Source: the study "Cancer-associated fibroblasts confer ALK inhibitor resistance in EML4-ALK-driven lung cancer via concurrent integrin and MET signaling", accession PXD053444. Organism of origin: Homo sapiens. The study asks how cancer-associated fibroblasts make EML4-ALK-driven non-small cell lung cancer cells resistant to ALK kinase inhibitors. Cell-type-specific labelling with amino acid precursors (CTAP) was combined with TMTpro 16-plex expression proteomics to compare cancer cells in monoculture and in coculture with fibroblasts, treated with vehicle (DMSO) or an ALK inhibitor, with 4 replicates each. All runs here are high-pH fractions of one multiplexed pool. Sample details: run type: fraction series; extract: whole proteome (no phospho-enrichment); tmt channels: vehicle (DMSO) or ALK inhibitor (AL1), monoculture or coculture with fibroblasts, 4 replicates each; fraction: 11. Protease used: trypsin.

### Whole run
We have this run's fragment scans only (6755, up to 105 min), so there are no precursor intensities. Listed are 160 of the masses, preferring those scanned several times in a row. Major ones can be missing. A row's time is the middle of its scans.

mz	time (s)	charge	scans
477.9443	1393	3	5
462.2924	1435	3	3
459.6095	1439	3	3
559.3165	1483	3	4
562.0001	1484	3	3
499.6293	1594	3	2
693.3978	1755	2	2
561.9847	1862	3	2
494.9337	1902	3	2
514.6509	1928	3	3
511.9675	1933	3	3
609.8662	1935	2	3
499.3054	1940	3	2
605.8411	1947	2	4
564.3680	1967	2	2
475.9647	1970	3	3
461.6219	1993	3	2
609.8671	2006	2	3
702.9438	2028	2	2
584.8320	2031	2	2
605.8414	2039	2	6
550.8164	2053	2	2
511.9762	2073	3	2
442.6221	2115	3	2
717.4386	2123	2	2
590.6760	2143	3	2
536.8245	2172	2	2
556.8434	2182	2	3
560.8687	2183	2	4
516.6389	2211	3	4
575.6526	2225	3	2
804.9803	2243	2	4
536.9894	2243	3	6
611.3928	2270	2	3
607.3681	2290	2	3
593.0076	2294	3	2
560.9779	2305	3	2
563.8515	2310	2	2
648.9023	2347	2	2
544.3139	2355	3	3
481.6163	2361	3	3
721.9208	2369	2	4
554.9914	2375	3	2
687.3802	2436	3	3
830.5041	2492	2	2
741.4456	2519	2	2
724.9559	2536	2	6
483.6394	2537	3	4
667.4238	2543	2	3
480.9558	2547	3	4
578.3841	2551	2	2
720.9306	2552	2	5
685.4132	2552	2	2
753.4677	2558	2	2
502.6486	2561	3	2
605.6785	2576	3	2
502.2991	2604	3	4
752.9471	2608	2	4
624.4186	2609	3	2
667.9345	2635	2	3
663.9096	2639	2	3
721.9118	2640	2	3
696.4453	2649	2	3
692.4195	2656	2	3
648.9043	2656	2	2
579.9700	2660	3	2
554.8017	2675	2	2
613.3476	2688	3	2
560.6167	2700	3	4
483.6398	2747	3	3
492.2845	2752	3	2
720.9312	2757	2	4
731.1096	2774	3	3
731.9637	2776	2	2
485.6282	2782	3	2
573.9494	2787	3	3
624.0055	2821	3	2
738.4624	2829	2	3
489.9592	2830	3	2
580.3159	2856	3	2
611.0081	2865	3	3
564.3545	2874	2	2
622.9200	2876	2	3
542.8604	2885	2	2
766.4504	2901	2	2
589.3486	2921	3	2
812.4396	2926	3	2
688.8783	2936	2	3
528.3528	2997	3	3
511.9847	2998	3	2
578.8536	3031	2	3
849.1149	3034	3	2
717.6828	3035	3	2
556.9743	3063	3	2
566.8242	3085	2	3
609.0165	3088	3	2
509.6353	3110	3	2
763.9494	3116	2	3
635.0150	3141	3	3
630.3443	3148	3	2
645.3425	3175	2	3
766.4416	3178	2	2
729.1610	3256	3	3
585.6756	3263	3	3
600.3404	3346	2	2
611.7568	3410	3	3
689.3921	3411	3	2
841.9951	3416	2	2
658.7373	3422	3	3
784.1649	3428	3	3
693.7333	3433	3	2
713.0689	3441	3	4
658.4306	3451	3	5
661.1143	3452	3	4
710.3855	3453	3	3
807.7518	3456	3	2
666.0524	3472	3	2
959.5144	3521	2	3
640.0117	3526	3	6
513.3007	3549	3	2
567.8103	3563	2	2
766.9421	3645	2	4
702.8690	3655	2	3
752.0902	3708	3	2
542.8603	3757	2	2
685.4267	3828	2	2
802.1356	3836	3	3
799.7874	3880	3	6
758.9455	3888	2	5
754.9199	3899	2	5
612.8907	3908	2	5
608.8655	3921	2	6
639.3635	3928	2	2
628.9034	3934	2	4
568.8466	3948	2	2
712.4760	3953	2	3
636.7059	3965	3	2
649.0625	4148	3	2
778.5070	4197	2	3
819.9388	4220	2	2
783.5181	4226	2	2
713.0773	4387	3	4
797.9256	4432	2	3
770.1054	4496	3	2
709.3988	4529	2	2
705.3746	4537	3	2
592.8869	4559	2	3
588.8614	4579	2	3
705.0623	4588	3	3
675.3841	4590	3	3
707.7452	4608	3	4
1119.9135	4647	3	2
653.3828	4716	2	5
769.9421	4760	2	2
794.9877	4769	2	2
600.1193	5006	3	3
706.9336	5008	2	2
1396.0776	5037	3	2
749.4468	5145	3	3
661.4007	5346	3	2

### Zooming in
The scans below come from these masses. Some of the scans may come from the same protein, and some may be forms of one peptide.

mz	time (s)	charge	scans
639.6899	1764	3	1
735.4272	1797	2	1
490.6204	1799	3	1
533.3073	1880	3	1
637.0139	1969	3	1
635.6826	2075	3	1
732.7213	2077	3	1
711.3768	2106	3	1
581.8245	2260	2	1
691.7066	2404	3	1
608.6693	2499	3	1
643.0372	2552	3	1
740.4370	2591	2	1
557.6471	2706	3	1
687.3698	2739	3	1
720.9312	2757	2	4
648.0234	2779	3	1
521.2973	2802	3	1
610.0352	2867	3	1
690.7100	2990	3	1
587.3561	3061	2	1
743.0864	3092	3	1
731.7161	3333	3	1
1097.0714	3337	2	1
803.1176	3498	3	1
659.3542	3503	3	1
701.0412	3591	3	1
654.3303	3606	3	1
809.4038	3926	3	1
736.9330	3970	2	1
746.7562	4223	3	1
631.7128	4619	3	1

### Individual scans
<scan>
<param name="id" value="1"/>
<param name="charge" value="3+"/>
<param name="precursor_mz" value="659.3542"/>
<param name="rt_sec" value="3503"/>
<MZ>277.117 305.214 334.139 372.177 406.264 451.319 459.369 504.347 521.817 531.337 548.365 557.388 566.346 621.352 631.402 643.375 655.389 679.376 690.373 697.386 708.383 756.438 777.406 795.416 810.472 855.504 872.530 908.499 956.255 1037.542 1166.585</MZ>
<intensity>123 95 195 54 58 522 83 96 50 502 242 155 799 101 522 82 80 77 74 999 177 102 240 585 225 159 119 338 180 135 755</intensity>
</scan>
Call: (+304.21)-TTNSSLEEIMDK(+304.21)
Probability: 0.99
Other candidates: none found
From: Intermembrane lipid transfer protein VPS13C (VPS13C, Q709C8)
What each peak is: {"305.214": "tag ion", "372.177": "int(LEE)", "406.264": "b1", "451.319": "y1", "566.346": "y2", "621.352": "b3", "679.376": "y3-H2O", "690.373": "b4-H2O", "697.386": "y3", "708.383": "b4", "777.406": "b5-H2O", "795.416": "b5", "810.472": "y4", "908.499": "b6", "1037.542": "b7", "1166.585": "b8"}

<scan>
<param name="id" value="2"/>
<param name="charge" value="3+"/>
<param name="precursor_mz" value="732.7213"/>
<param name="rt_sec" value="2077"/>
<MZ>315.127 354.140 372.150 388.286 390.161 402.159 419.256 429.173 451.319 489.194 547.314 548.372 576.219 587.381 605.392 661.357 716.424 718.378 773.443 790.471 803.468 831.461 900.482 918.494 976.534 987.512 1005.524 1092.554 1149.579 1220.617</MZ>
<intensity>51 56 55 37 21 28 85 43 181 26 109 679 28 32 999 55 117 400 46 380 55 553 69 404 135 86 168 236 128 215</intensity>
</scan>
Call: (+304.21)-NQGGGLSSSGAGEGQGPK(+304.21)
Probability: 0.99
Other candidates: none found
From: Bifunctional glutamate/proline--tRNA ligase (EPRS1, P07814)
What each peak is: {"315.127": "int(EGQ)", "372.150": "int(GEGQ)", "419.256": "b1", "451.319": "y1", "547.314": "b2", "548.372": "y2", "587.381": "y3-H2O", "605.392": "y3", "661.357": "b4", "716.424": "y4-NH3", "718.378": "b5", "773.443": "y5-NH3", "790.471": "y5", "803.468": "a6", "831.461": "b6", "900.482": "b7-H2O", "918.494": "b7", "976.534": "y7", "987.512": "b8-H2O", "1005.524": "b8", "1092.554": "b9", "1149.579": "b10", "1220.617": "b11"}

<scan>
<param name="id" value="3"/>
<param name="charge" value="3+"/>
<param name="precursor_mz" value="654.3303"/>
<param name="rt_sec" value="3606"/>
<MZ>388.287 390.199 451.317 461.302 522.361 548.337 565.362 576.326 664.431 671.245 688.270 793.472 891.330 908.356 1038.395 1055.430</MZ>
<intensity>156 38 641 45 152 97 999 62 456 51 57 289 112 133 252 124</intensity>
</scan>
Call: NEGC(+57.02)QVYGFLEVNK(+304.21)
Probability: 0.99
Other candidates: none found
From: Endoplasmic reticulum-Golgi intermediate compartment protein 3 (ERGIC3, Q9Y282)
What each peak is: {"390.199": "int(FLE)", "451.317": "y1", "548.337": "y2-NH3", "565.362": "y2", "664.431": "y3", "671.245": "b6-NH3", "688.270": "b6", "793.472": "y4", "891.330": "b8-NH3", "908.356": "b8", "1038.395": "b9-NH3", "1055.430": "b9"}

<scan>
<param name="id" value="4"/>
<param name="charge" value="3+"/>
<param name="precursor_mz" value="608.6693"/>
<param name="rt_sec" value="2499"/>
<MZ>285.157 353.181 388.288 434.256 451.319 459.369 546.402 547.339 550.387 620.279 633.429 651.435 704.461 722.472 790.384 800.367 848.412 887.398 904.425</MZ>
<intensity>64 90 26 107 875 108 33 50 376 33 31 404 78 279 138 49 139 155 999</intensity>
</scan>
Call: NGLSRDFNPTATVK(+304.21)
Probability: 0.99
Other candidates: none found
From: Hexokinase-1 (HK1, P19367)
What each peak is: {"285.157": "b3", "451.319": "y1", "550.387": "y2", "633.429": "y3-H2O", "651.435": "y3", "704.461": "y4-H2O", "722.472": "y4", "790.384": "b7", "887.398": "b8-NH3", "904.425": "b8"}

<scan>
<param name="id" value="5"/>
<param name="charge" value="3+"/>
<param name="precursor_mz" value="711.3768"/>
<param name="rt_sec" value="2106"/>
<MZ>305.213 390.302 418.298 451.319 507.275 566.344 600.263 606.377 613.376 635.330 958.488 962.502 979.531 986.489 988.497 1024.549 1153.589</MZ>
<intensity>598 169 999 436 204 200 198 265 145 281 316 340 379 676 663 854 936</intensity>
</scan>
Call: (+304.21)-ISTTTSEEPC(+57.02)RDK(+304.21)
Probability: 0.99
Other candidates: none found
From: T-box transcription factor TBX3 (TBX3, O15119)
What each peak is: {"305.213": "tag ion", "390.302": "a1", "418.298": "b1", "451.319": "y1", "566.344": "y2", "606.377": "b3", "962.502": "y5-NH3", "979.531": "y5", "1024.549": "b7", "1153.589": "b8"}

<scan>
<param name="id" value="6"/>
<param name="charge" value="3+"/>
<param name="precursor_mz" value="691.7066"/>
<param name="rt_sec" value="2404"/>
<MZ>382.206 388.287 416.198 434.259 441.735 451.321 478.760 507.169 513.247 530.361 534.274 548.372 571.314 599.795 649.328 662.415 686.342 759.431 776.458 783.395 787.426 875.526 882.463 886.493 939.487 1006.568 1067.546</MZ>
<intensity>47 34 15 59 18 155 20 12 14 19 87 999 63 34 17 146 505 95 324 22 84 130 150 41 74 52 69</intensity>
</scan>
Call: (+304.21)-EHDPVGQMVNNPK(+304.21)
Probability: 0.99
Other candidates: none found
From: Exportin-2 (CSE1L, P55060)
What each peak is: {"382.206": "int(PVGQ)", "416.198": "int(VGQM)", "434.259": "b1", "441.735": "b5^2+", "451.321": "y1", "513.247": "int(PVGQM)", "530.361": "y2-H2O", "534.274": "b7^2+", "548.372": "y2", "571.314": "b2", "599.795": "b8^2+", "649.328": "b9^2+", "662.415": "y3", "686.342": "b3", "759.431": "y4-NH3", "776.458": "y4", "783.395": "b4", "875.526": "y5", "882.463": "b5", "939.487": "b6", "1006.568": "y6", "1067.546": "b7"}

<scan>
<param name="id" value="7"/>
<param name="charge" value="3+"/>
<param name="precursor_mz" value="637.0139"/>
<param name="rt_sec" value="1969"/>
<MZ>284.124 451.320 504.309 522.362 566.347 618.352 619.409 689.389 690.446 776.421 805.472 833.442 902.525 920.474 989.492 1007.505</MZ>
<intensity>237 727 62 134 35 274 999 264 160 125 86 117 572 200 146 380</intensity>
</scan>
Call: (+304.21)-GAANASGSSPDAPAK(+304.21)
Probability: 0.99
Other candidates: none found
From: Triple functional domain protein (TRIO, O75962)
What each peak is: {"284.124": "int(PDA)", "451.320": "y1", "504.309": "b3", "618.352": "b4", "619.409": "y3", "689.389": "b5", "690.446": "y4", "776.421": "b6", "805.472": "y5", "833.442": "b7", "902.525": "y6", "920.474": "b8", "989.492": "b9-H2O", "1007.505": "b9"}

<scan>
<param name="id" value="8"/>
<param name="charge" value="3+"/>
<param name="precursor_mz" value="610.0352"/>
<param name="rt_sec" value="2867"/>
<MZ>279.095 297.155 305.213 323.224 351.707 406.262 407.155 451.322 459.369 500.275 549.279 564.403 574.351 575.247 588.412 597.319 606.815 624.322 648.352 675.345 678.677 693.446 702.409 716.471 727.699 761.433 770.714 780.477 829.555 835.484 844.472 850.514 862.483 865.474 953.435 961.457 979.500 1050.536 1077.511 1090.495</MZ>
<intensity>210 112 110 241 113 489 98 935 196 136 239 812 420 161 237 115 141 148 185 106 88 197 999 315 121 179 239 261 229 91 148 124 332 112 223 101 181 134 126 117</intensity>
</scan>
Call: unknown
Several fragments fit a peptide of similar m/z: (+304.21)-TPAQYDASELK(+304.21) [z=3] - y1 451.322, y2 564.403, b3 574.351, y3 693.446, b4 702.409, y4 780.477, b5 865.474

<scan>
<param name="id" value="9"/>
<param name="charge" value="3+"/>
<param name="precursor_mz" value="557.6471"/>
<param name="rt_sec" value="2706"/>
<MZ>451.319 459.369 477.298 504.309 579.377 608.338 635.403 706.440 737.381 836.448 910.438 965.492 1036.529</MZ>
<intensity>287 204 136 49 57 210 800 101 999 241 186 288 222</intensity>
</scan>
Call: (+304.21)-TAMEVEAPSK(+304.21)
Probability: 0.99
Other candidates: none found
From: Uncharacterized protein C11orf98 (C11orf98, E9PRG8)
What each peak is: {"451.319": "y1", "477.298": "b2", "608.338": "b3", "635.403": "y3", "706.440": "y4", "737.381": "b4", "836.448": "b5", "965.492": "b6", "1036.529": "b7"}

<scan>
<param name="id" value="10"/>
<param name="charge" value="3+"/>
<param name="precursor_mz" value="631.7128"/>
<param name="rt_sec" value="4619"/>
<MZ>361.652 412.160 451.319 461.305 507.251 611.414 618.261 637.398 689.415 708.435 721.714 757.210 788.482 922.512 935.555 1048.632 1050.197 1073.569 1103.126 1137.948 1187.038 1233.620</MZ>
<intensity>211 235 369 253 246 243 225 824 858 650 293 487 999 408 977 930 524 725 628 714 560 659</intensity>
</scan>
Call: (+304.21)-GVIDVFLHAWK(+304.21)
Probability: 0.99
Other candidates: none found
From: Endoplasmic reticulum mannosyl-oligosaccharide 1,2-alpha-mannosidase (MAN1B1, Q9UKM7)
What each peak is: {"451.319": "y1", "461.305": "b2", "637.398": "y2", "689.415": "b4", "708.435": "y3", "788.482": "b5", "935.555": "b6", "1048.632": "b7"}

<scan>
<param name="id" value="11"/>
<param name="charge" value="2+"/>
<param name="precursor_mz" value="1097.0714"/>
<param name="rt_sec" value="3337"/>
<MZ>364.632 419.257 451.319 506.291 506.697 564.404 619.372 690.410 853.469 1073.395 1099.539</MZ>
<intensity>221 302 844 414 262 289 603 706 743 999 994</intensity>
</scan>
Call: (+304.21)-NSIAYMDEETGNLK(+304.21)
Probability: 0.99
Other candidates: none found
From: Collagen alpha-2(I) chain (COL1A2, P08123)
What each peak is: {"419.257": "b1", "451.319": "y1", "506.291": "b2", "564.404": "y2", "619.372": "b3", "690.410": "b4", "853.469": "b5", "1099.539": "b7"}

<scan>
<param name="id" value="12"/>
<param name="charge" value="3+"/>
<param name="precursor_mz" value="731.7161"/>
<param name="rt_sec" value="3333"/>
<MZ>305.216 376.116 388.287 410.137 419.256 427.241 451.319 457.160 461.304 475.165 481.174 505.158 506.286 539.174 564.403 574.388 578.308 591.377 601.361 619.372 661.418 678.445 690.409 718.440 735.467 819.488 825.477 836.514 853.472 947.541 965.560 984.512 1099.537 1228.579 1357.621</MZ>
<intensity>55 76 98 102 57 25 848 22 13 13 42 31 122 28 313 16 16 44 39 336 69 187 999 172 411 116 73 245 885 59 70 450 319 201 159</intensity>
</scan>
Same neutral mass as scan 11, at another charge and at about the same time. Recurring here: scan 11's b1, b2, b3, b4, b5, b7, y1 and y2.
Call: (+304.21)-NSIAYMDEETGNLK(+304.21)
Probability: 0.99
Other candidates: none found
From: Collagen alpha-2(I) chain (COL1A2, P08123)
What each peak is: {"305.216": "tag ion", "376.116": "int(MDE)", "410.137": "int(YMD)", "419.256": "b1", "451.319": "y1", "475.165": "int(DEET)", "481.174": "int(AYMD)", "505.158": "int(MDEE)", "506.286": "b2", "564.403": "y2", "591.377": "a3", "601.361": "b3-H2O", "619.372": "b3", "661.418": "y3-NH3", "678.445": "y3", "690.409": "b4", "718.440": "y4-NH3", "735.467": "y4", "819.488": "y5-NH3", "825.477": "a5", "836.514": "y5", "853.472": "b5", "947.541": "y6-H2O", "965.560": "y6", "984.512": "b6", "1099.537": "b7", "1228.579": "b8", "1357.621": "b9"}

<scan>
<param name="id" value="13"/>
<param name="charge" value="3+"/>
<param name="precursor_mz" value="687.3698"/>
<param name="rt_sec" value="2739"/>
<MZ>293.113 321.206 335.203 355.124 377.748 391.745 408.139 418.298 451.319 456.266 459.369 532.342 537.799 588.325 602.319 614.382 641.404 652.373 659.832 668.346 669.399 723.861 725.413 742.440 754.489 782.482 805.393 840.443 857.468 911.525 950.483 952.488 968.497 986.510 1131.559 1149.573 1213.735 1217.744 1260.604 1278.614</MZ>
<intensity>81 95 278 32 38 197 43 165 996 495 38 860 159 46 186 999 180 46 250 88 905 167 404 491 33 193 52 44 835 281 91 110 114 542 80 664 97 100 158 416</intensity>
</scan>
Call: (+304.21)-INHLEYEDQYK(+304.21)
Probability: 0.99
Other candidates: none found
From: Double-strand-break repair protein rad21 homolog (RAD21, O60216)
What each peak is: {"293.113": "int(EY)", "335.203": "b3^2+", "391.745": "b4^2+", "408.139": "int(YED)", "418.298": "b1", "451.319": "y1", "456.266": "b5^2+", "532.342": "b2", "537.799": "b6^2+", "602.319": "b7^2+", "614.382": "y2", "641.404": "a3", "652.373": "b3-NH3", "659.832": "b8^2+", "669.399": "b3", "723.861": "b9^2+", "725.413": "y3-NH3", "742.440": "y3", "754.489": "a4", "782.482": "b4", "805.393": "b10^2+", "840.443": "y4-NH3", "857.468": "y4", "911.525": "b5", "968.497": "y5-H2O", "986.510": "y5", "1131.559": "y6-H2O", "1149.573": "y6", "1260.604": "y7-H2O", "1278.614": "y7"}

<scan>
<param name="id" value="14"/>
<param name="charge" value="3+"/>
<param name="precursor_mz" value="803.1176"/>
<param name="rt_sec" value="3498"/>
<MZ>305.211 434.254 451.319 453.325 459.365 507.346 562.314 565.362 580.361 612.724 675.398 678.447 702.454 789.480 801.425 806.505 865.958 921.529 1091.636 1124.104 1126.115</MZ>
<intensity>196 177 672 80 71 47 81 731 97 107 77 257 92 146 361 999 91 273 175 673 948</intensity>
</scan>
Call: (+304.21)-EQLNRIEEGLDQINK(+304.21)
Probability: 0.99
Other candidates: none found
From: Synaptosomal-associated protein 23 (SNAP23, O00161)
What each peak is: {"305.211": "tag ion", "434.254": "b1", "451.319": "y1", "562.314": "b2", "565.362": "y2", "675.398": "b3", "678.447": "y3", "789.480": "y4-NH3", "801.425": "b11^2+", "806.505": "y4", "921.529": "y5", "1091.636": "y7"}

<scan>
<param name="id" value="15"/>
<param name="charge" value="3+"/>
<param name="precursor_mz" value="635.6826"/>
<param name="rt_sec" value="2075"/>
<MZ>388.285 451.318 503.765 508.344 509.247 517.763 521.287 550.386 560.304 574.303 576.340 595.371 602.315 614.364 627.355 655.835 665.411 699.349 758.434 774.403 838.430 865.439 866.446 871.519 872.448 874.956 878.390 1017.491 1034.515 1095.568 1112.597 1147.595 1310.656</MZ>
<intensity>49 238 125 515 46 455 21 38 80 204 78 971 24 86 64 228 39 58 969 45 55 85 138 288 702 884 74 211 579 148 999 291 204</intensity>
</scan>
Call: (+304.21)-RDNTNEIYSGK(+304.21)
Probability: 0.99
Other candidates: none found
From: Integrin beta-1 (ITGB1, P05556)
What each peak is: {"451.318": "y1", "508.344": "y2", "509.247": "b6-NH3^2+", "517.763": "b6^2+", "574.303": "b7^2+", "576.340": "b2", "595.371": "y3", "655.835": "b8^2+", "699.349": "b9^2+", "758.434": "y4", "774.403": "b4-NH3", "871.519": "y5", "1017.491": "b6-NH3", "1034.515": "b6", "1147.595": "b7", "1310.656": "b8"}

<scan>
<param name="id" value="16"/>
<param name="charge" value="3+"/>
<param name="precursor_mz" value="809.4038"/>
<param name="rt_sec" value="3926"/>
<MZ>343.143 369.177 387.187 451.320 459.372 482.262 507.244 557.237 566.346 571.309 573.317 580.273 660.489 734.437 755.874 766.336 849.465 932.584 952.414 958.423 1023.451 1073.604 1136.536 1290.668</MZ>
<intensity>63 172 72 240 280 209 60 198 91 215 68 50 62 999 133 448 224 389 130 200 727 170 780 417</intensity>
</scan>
Call: (+304.21)-DC(+57.02)GEWAIPGGMVDPGEK(+304.21)
Probability: 0.99
Other candidates: none found
From: ADP-ribose pyrophosphatase, mitochondrial (NUDT9, Q9BW91)
What each peak is: {"343.143": "int(PGGM)", "369.177": "int(VDPG)", "451.320": "y1", "557.237": "int(PGGMVD)", "580.273": "b2", "734.437": "y4", "766.336": "b4", "849.465": "y5", "952.414": "b5", "1023.451": "b6", "1136.536": "b7", "1290.668": "y10"}

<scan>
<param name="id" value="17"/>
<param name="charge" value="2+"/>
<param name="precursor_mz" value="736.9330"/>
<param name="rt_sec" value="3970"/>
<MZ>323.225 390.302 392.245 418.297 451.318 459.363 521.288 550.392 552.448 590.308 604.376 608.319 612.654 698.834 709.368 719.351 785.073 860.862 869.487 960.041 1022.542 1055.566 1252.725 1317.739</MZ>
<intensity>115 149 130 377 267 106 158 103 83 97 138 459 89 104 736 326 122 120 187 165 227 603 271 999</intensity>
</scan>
Call: (+304.21)-IWMGMVK(+304.21)
Probability: 0.95
Other candidates: none found
From: Carnitine O-palmitoyltransferase 1, liver isoform (CPT1A, P50416)
What each peak is: {"390.302": "a1", "418.297": "b1", "451.318": "y1", "550.392": "y2", "604.376": "b2", "869.487": "y5", "1022.542": "b6", "1055.566": "y6"}

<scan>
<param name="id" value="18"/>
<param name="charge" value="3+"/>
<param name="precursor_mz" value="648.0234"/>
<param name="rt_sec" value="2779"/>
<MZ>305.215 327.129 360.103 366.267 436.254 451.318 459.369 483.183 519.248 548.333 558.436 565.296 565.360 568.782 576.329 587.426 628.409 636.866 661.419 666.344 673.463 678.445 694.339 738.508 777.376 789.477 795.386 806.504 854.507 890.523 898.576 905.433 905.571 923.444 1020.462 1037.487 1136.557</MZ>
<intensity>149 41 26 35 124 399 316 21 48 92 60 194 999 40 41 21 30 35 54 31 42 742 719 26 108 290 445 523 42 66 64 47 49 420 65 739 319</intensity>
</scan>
Call: (+304.21)-MEETQNVQLNK(+304.21)
Probability: 0.99
Other candidates: none found
From: Vacuolar protein sorting-associated protein 37B (VPS37B, Q9H9H4)
What each peak is: {"305.215": "tag ion", "436.254": "b1", "451.318": "y1", "548.333": "y2-NH3", "565.296": "b2", "565.360": "y2", "661.419": "y3-NH3", "666.344": "a3", "678.445": "y3", "694.339": "b3", "777.376": "b4-H2O", "789.477": "y4-NH3", "795.386": "b4", "806.504": "y4", "905.433": "b5-H2O", "905.571": "y5", "923.444": "b5", "1020.462": "b6-NH3", "1037.487": "b6", "1136.557": "b7"}

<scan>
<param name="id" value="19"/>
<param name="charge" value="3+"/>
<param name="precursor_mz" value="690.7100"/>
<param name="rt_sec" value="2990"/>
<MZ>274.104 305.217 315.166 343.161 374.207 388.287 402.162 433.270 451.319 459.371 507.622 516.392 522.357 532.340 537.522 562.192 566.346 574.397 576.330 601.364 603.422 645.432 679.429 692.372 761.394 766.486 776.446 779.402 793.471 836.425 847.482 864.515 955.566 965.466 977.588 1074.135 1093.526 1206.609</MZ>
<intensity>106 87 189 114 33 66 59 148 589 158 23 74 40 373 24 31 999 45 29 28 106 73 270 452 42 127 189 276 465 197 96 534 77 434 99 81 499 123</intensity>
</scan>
Call: (+304.21)-QVC(+57.02)SGEQLANLDK(+304.21)
Probability: 0.99
Other candidates: none found
From: Exocyst complex component 5 (EXOC5, O00471)
What each peak is: {"274.104": "int(SGE)", "343.161": "int(NLD)", "402.162": "int(SGEQ)", "433.270": "b1", "451.319": "y1", "532.340": "b2", "566.346": "y2", "679.429": "y3", "692.372": "b3", "761.394": "b4-H2O", "776.446": "y4-NH3", "779.402": "b4", "793.471": "y4", "836.425": "b5", "847.482": "y5-NH3", "864.515": "y5", "965.466": "b6", "977.588": "y6", "1093.526": "b7", "1206.609": "b8"}

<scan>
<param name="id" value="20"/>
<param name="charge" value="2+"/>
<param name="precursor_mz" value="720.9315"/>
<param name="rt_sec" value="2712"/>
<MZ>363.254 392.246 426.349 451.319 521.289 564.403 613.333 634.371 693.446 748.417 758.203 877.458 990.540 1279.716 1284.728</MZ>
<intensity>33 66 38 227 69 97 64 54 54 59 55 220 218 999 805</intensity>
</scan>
Call: (+304.21)-SELNEIK(+304.21)
Probability: 0.95
Other candidates: none found
From: Peptidyl-prolyl cis-trans isomerase G (PPIG, Q13427)
What each peak is: {"392.246": "b1", "451.319": "y1", "521.289": "b2", "564.403": "y2", "634.371": "b3", "693.446": "y3", "748.417": "b4", "877.458": "b5", "990.540": "b6"}

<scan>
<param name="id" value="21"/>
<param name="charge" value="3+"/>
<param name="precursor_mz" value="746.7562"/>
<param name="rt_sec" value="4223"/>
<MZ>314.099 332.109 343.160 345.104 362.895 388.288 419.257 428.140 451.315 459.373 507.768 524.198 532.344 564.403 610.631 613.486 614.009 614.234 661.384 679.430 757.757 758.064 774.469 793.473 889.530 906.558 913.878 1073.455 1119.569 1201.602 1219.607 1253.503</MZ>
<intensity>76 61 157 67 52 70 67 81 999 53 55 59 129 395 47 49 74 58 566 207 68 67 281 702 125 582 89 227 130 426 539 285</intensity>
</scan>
Call: (+304.21)-NLELNDDTILNDIK(+304.21)
Probability: 0.99
Other candidates: none found
From: Tetratricopeptide repeat protein 27 (TTC27, Q6P3X3)
What each peak is: {"314.099": "int(DDT-H2O)", "332.109": "int(DDT)", "343.160": "int(LND)", "345.104": "int(NDD)", "419.257": "b1", "451.315": "y1", "532.344": "b2", "564.403": "y2", "661.384": "b3", "679.430": "y3", "774.469": "b4", "793.473": "y4", "889.530": "y5-NH3", "906.558": "y5", "1201.602": "b8-H2O", "1219.607": "b8"}

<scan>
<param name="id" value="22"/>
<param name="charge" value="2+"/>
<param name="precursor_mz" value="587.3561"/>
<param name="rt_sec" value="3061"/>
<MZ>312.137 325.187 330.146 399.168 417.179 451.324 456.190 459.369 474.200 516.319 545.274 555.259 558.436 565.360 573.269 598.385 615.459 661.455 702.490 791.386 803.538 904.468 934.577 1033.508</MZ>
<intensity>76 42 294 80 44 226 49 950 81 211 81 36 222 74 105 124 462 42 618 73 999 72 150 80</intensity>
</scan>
Call: not identified

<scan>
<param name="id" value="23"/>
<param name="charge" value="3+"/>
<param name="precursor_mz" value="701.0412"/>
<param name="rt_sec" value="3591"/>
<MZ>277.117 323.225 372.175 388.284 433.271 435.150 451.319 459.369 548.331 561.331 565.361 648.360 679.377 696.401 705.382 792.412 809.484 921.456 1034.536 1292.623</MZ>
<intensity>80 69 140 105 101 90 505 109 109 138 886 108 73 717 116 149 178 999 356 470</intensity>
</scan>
Call: (+304.21)-QQSGSELEELMNK(+304.21)
Probability: 0.99
Other candidates: none found
From: Epidermal growth factor receptor kinase substrate 8-like protein 2 (EPS8L2, Q9H6S3)
What each peak is: {"372.175": "int(ELE)", "433.271": "b1", "451.319": "y1", "548.331": "y2-NH3", "561.331": "b2", "565.361": "y2", "648.360": "b3", "679.377": "y3-NH3", "696.401": "y3", "705.382": "b4", "792.412": "b5", "809.484": "y4", "921.456": "b6", "1034.536": "b7", "1292.623": "b9"}

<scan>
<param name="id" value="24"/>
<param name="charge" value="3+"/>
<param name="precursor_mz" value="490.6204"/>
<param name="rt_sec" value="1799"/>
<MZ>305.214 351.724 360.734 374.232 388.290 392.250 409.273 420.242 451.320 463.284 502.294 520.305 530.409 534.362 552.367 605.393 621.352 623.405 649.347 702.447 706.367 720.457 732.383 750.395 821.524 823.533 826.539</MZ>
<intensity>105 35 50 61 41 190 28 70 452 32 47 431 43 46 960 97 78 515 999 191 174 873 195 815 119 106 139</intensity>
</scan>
Call: (+304.21)-SQETPATK(+304.21)
Probability: 0.99
Other candidates: none found
From: U1 small nuclear ribonucleoprotein A (SNRPA, P09012)
What each peak is: {"305.214": "tag ion", "351.724": "y4-H2O^2+", "360.734": "y4^2+", "392.250": "b1", "451.320": "y1", "502.294": "b2-H2O", "520.305": "b2", "534.362": "y2-H2O", "552.367": "y2", "605.393": "y3-H2O", "621.352": "a3", "623.405": "y3", "649.347": "b3", "702.447": "y4-H2O", "720.457": "y4", "732.383": "b4-H2O", "750.395": "b4"}

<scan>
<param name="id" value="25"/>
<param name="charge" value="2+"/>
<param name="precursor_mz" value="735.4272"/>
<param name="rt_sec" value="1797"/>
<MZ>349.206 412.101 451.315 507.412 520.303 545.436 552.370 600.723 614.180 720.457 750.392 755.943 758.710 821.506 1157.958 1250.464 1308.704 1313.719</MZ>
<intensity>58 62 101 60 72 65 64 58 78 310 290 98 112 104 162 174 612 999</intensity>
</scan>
Same neutral mass as scan 24, at another charge and at about the same time. The peaks in common include that scan's b2, b4, y1, y2 and y4.
Call: (+304.21)-SQETPATK(+304.21)
Probability: 0.99
Other candidates: none found
From: U1 small nuclear ribonucleoprotein A (SNRPA, P09012)
What each peak is: {"451.315": "y1", "520.303": "b2", "552.370": "y2", "720.457": "y4", "750.392": "b4", "821.506": "y5"}

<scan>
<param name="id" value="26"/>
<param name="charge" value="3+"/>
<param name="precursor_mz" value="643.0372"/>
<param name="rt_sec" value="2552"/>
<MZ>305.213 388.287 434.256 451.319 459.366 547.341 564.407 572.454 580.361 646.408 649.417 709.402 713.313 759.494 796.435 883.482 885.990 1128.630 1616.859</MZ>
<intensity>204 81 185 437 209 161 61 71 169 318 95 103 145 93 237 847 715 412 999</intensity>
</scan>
Call: (+304.21)-ELVLRSESEEK(+304.21)
Probability: 0.99
Other candidates: none found
From: Inositol polyphosphate-5-phosphatase A (INPP5A, Q14642)
What each peak is: {"305.213": "tag ion", "434.256": "b1", "451.319": "y1", "547.341": "b2", "580.361": "y2", "646.408": "b3", "709.402": "y3", "759.494": "b4", "796.435": "y4"}

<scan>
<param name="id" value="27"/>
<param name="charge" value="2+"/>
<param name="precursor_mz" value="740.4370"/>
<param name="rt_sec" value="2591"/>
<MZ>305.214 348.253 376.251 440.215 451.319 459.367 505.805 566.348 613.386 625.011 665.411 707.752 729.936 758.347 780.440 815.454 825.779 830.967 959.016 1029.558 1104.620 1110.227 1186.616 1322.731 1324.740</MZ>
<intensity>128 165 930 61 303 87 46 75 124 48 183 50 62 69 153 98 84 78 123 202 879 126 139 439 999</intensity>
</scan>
Call: (+304.21)-APQVDVDK(+304.21)
Probability: 0.99
Other candidates: none found
From: Glycine--tRNA ligase (GARS1, P41250)
What each peak is: {"305.214": "tag ion", "348.253": "a1", "376.251": "b1", "440.215": "int(PQVD)", "451.319": "y1", "566.348": "y2", "665.411": "y3", "780.440": "y4", "815.454": "b5", "1029.558": "b7", "1104.620": "y7"}

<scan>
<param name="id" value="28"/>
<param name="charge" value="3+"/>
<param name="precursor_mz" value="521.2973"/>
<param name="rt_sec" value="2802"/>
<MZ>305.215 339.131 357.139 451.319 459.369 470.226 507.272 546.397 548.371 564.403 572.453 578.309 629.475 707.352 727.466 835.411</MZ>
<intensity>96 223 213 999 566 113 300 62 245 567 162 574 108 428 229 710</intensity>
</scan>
Call: (+304.21)-SDAEQYLK(+304.21)
Probability: 0.99
Other candidates: none found
From: Exocyst complex component 5 (EXOC5, O00471)
What each peak is: {"305.215": "tag ion", "451.319": "y1", "507.272": "b2", "564.403": "y2", "578.309": "b3", "707.352": "b4", "727.466": "y3", "835.411": "b5"}

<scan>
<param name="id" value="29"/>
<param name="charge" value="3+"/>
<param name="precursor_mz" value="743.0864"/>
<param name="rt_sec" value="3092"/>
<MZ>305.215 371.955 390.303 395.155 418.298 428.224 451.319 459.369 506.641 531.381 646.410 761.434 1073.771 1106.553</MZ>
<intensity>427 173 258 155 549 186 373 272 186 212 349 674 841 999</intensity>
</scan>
Call: (+304.21)-ILDDTEDTVVSQRK(+304.21)
Probability: 0.90
Other candidates: none found
From: RNA-binding protein 34 (RBM34, P42696)
What each peak is: {"305.215": "tag ion", "390.303": "a1", "418.298": "b1", "451.319": "y1", "531.381": "b2", "646.410": "b3", "761.434": "b4", "1106.553": "b7"}

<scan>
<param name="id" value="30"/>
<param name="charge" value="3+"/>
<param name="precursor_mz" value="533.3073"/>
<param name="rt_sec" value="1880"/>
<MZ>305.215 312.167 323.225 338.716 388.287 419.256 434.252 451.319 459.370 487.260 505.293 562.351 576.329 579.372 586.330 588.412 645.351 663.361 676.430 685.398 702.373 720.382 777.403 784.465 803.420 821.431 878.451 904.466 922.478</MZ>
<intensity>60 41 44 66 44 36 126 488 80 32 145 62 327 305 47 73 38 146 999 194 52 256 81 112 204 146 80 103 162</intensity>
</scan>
Call: (+304.21)-EAASGTTPQK(+304.21)
Probability: 0.99
Other candidates: none found
From: Treacle protein (TCOF1, Q13428)
What each peak is: {"305.215": "tag ion", "338.716": "y3^2+", "434.252": "b1", "451.319": "y1", "505.293": "b2", "562.351": "y2-NH3", "576.329": "b3", "579.372": "y2", "645.351": "b4-H2O", "663.361": "b4", "676.430": "y3", "702.373": "b5-H2O", "720.382": "b5", "803.420": "b6-H2O", "821.431": "b6", "904.466": "b7-H2O", "922.478": "b7"}

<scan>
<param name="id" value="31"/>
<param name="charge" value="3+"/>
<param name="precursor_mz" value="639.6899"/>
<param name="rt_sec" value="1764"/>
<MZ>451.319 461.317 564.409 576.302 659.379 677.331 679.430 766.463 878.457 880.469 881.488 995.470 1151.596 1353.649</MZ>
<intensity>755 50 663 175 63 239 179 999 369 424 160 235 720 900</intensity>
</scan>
Call: (+304.21)-RSQTSTADSDLK(+304.21)
Probability: 0.99
Other candidates: none found
From: MAP/microtubule affinity-regulating kinase 3 (MARK3, P27448)
What each peak is: {"451.319": "y1", "461.317": "b1", "564.409": "y2", "576.302": "b8^2+", "659.379": "b3-NH3", "677.331": "b10^2+", "679.430": "y3", "766.463": "y4", "881.488": "y5", "1151.596": "b8", "1353.649": "b10"}

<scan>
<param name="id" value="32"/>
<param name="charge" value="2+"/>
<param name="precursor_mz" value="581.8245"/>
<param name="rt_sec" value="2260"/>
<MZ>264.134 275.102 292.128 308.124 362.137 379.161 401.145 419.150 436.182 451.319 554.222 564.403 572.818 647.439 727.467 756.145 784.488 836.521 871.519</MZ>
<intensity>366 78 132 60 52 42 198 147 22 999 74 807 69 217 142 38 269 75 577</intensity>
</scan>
Call: no reliable match

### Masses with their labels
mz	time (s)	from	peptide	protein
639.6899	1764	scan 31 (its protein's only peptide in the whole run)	(+304.21)-RSQTSTADSDLK(+304.21)	MARK3 (rests on one peptide)
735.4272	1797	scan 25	(+304.21)-SQETPATK(+304.21)	SNRPA
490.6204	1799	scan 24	(+304.21)-SQETPATK(+304.21)	SNRPA
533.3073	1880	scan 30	(+304.21)-EAASGTTPQK(+304.21)	TCOF1
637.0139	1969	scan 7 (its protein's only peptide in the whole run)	(+304.21)-GAANASGSSPDAPAK(+304.21)	TRIO (rests on one peptide)
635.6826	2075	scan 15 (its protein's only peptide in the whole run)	(+304.21)-RDNTNEIYSGK(+304.21)	ITGB1 (rests on one peptide)
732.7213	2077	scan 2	(+304.21)-NQGGGLSSSGAGEGQGPK(+304.21)	EPRS1
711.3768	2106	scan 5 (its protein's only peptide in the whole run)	(+304.21)-ISTTTSEEPC(+57.02)RDK(+304.21)	TBX3 (rests on one peptide)
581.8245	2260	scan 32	no label	-
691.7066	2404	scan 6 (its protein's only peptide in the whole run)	(+304.21)-EHDPVGQMVNNPK(+304.21)	CSE1L (rests on one peptide)
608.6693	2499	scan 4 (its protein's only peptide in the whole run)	NGLSRDFNPTATVK(+304.21)	HK1 (rests on one peptide)
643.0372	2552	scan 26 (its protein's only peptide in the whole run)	(+304.21)-ELVLRSESEEK(+304.21)	INPP5A (rests on one peptide)
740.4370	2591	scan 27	(+304.21)-APQVDVDK(+304.21)	GARS1
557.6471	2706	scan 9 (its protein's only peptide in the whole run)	(+304.21)-TAMEVEAPSK(+304.21)	C11orf98 (rests on one peptide)
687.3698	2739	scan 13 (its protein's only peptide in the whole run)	(+304.21)-INHLEYEDQYK(+304.21)	RAD21 (rests on one peptide)
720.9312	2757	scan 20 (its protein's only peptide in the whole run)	(+304.21)-SELNEIK(+304.21)	PPIG (rests on one peptide)
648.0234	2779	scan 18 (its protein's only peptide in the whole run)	(+304.21)-MEETQNVQLNK(+304.21)	VPS37B (rests on one peptide)
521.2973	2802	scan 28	(+304.21)-SDAEQYLK(+304.21)	EXOC5
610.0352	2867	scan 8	no label	-
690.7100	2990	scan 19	(+304.21)-QVC(+57.02)SGEQLANLDK(+304.21)	EXOC5
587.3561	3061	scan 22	no label	-
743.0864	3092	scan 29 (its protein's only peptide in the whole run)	(+304.21)-ILDDTEDTVVSQRK(+304.21)	RBM34 (rests on one peptide)
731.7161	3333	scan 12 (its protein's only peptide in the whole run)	(+304.21)-NSIAYMDEETGNLK(+304.21)	COL1A2 (rests on one peptide)
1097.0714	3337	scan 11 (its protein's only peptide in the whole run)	(+304.21)-NSIAYMDEETGNLK(+304.21)	COL1A2 (rests on one peptide)
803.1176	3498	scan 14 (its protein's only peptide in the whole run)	(+304.21)-EQLNRIEEGLDQINK(+304.21)	SNAP23 (rests on one peptide)
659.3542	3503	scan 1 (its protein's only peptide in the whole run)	(+304.21)-TTNSSLEEIMDK(+304.21)	VPS13C (rests on one peptide)
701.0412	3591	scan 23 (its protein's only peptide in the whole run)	(+304.21)-QQSGSELEELMNK(+304.21)	EPS8L2 (rests on one peptide)
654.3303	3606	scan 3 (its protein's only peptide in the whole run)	NEGC(+57.02)QVYGFLEVNK(+304.21)	ERGIC3 (rests on one peptide)
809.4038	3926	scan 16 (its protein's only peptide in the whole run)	(+304.21)-DC(+57.02)GEWAIPGGMVDPGEK(+304.21)	NUDT9 (rests on one peptide)
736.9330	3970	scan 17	(+304.21)-IWMGMVK(+304.21)	CPT1A
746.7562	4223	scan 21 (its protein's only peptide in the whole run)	(+304.21)-NLELNDDTILNDIK(+304.21)	TTC27 (rests on one peptide)
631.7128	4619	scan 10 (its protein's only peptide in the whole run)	(+304.21)-GVIDVFLHAWK(+304.21)	MAN1B1 (rests on one peptide)

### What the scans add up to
- Scans 19 and 28: 2 peptides of Exocyst complex component 5 (EXOC5, O00471). These scans cover residues 298-305 and 673-685 of its 708 residues.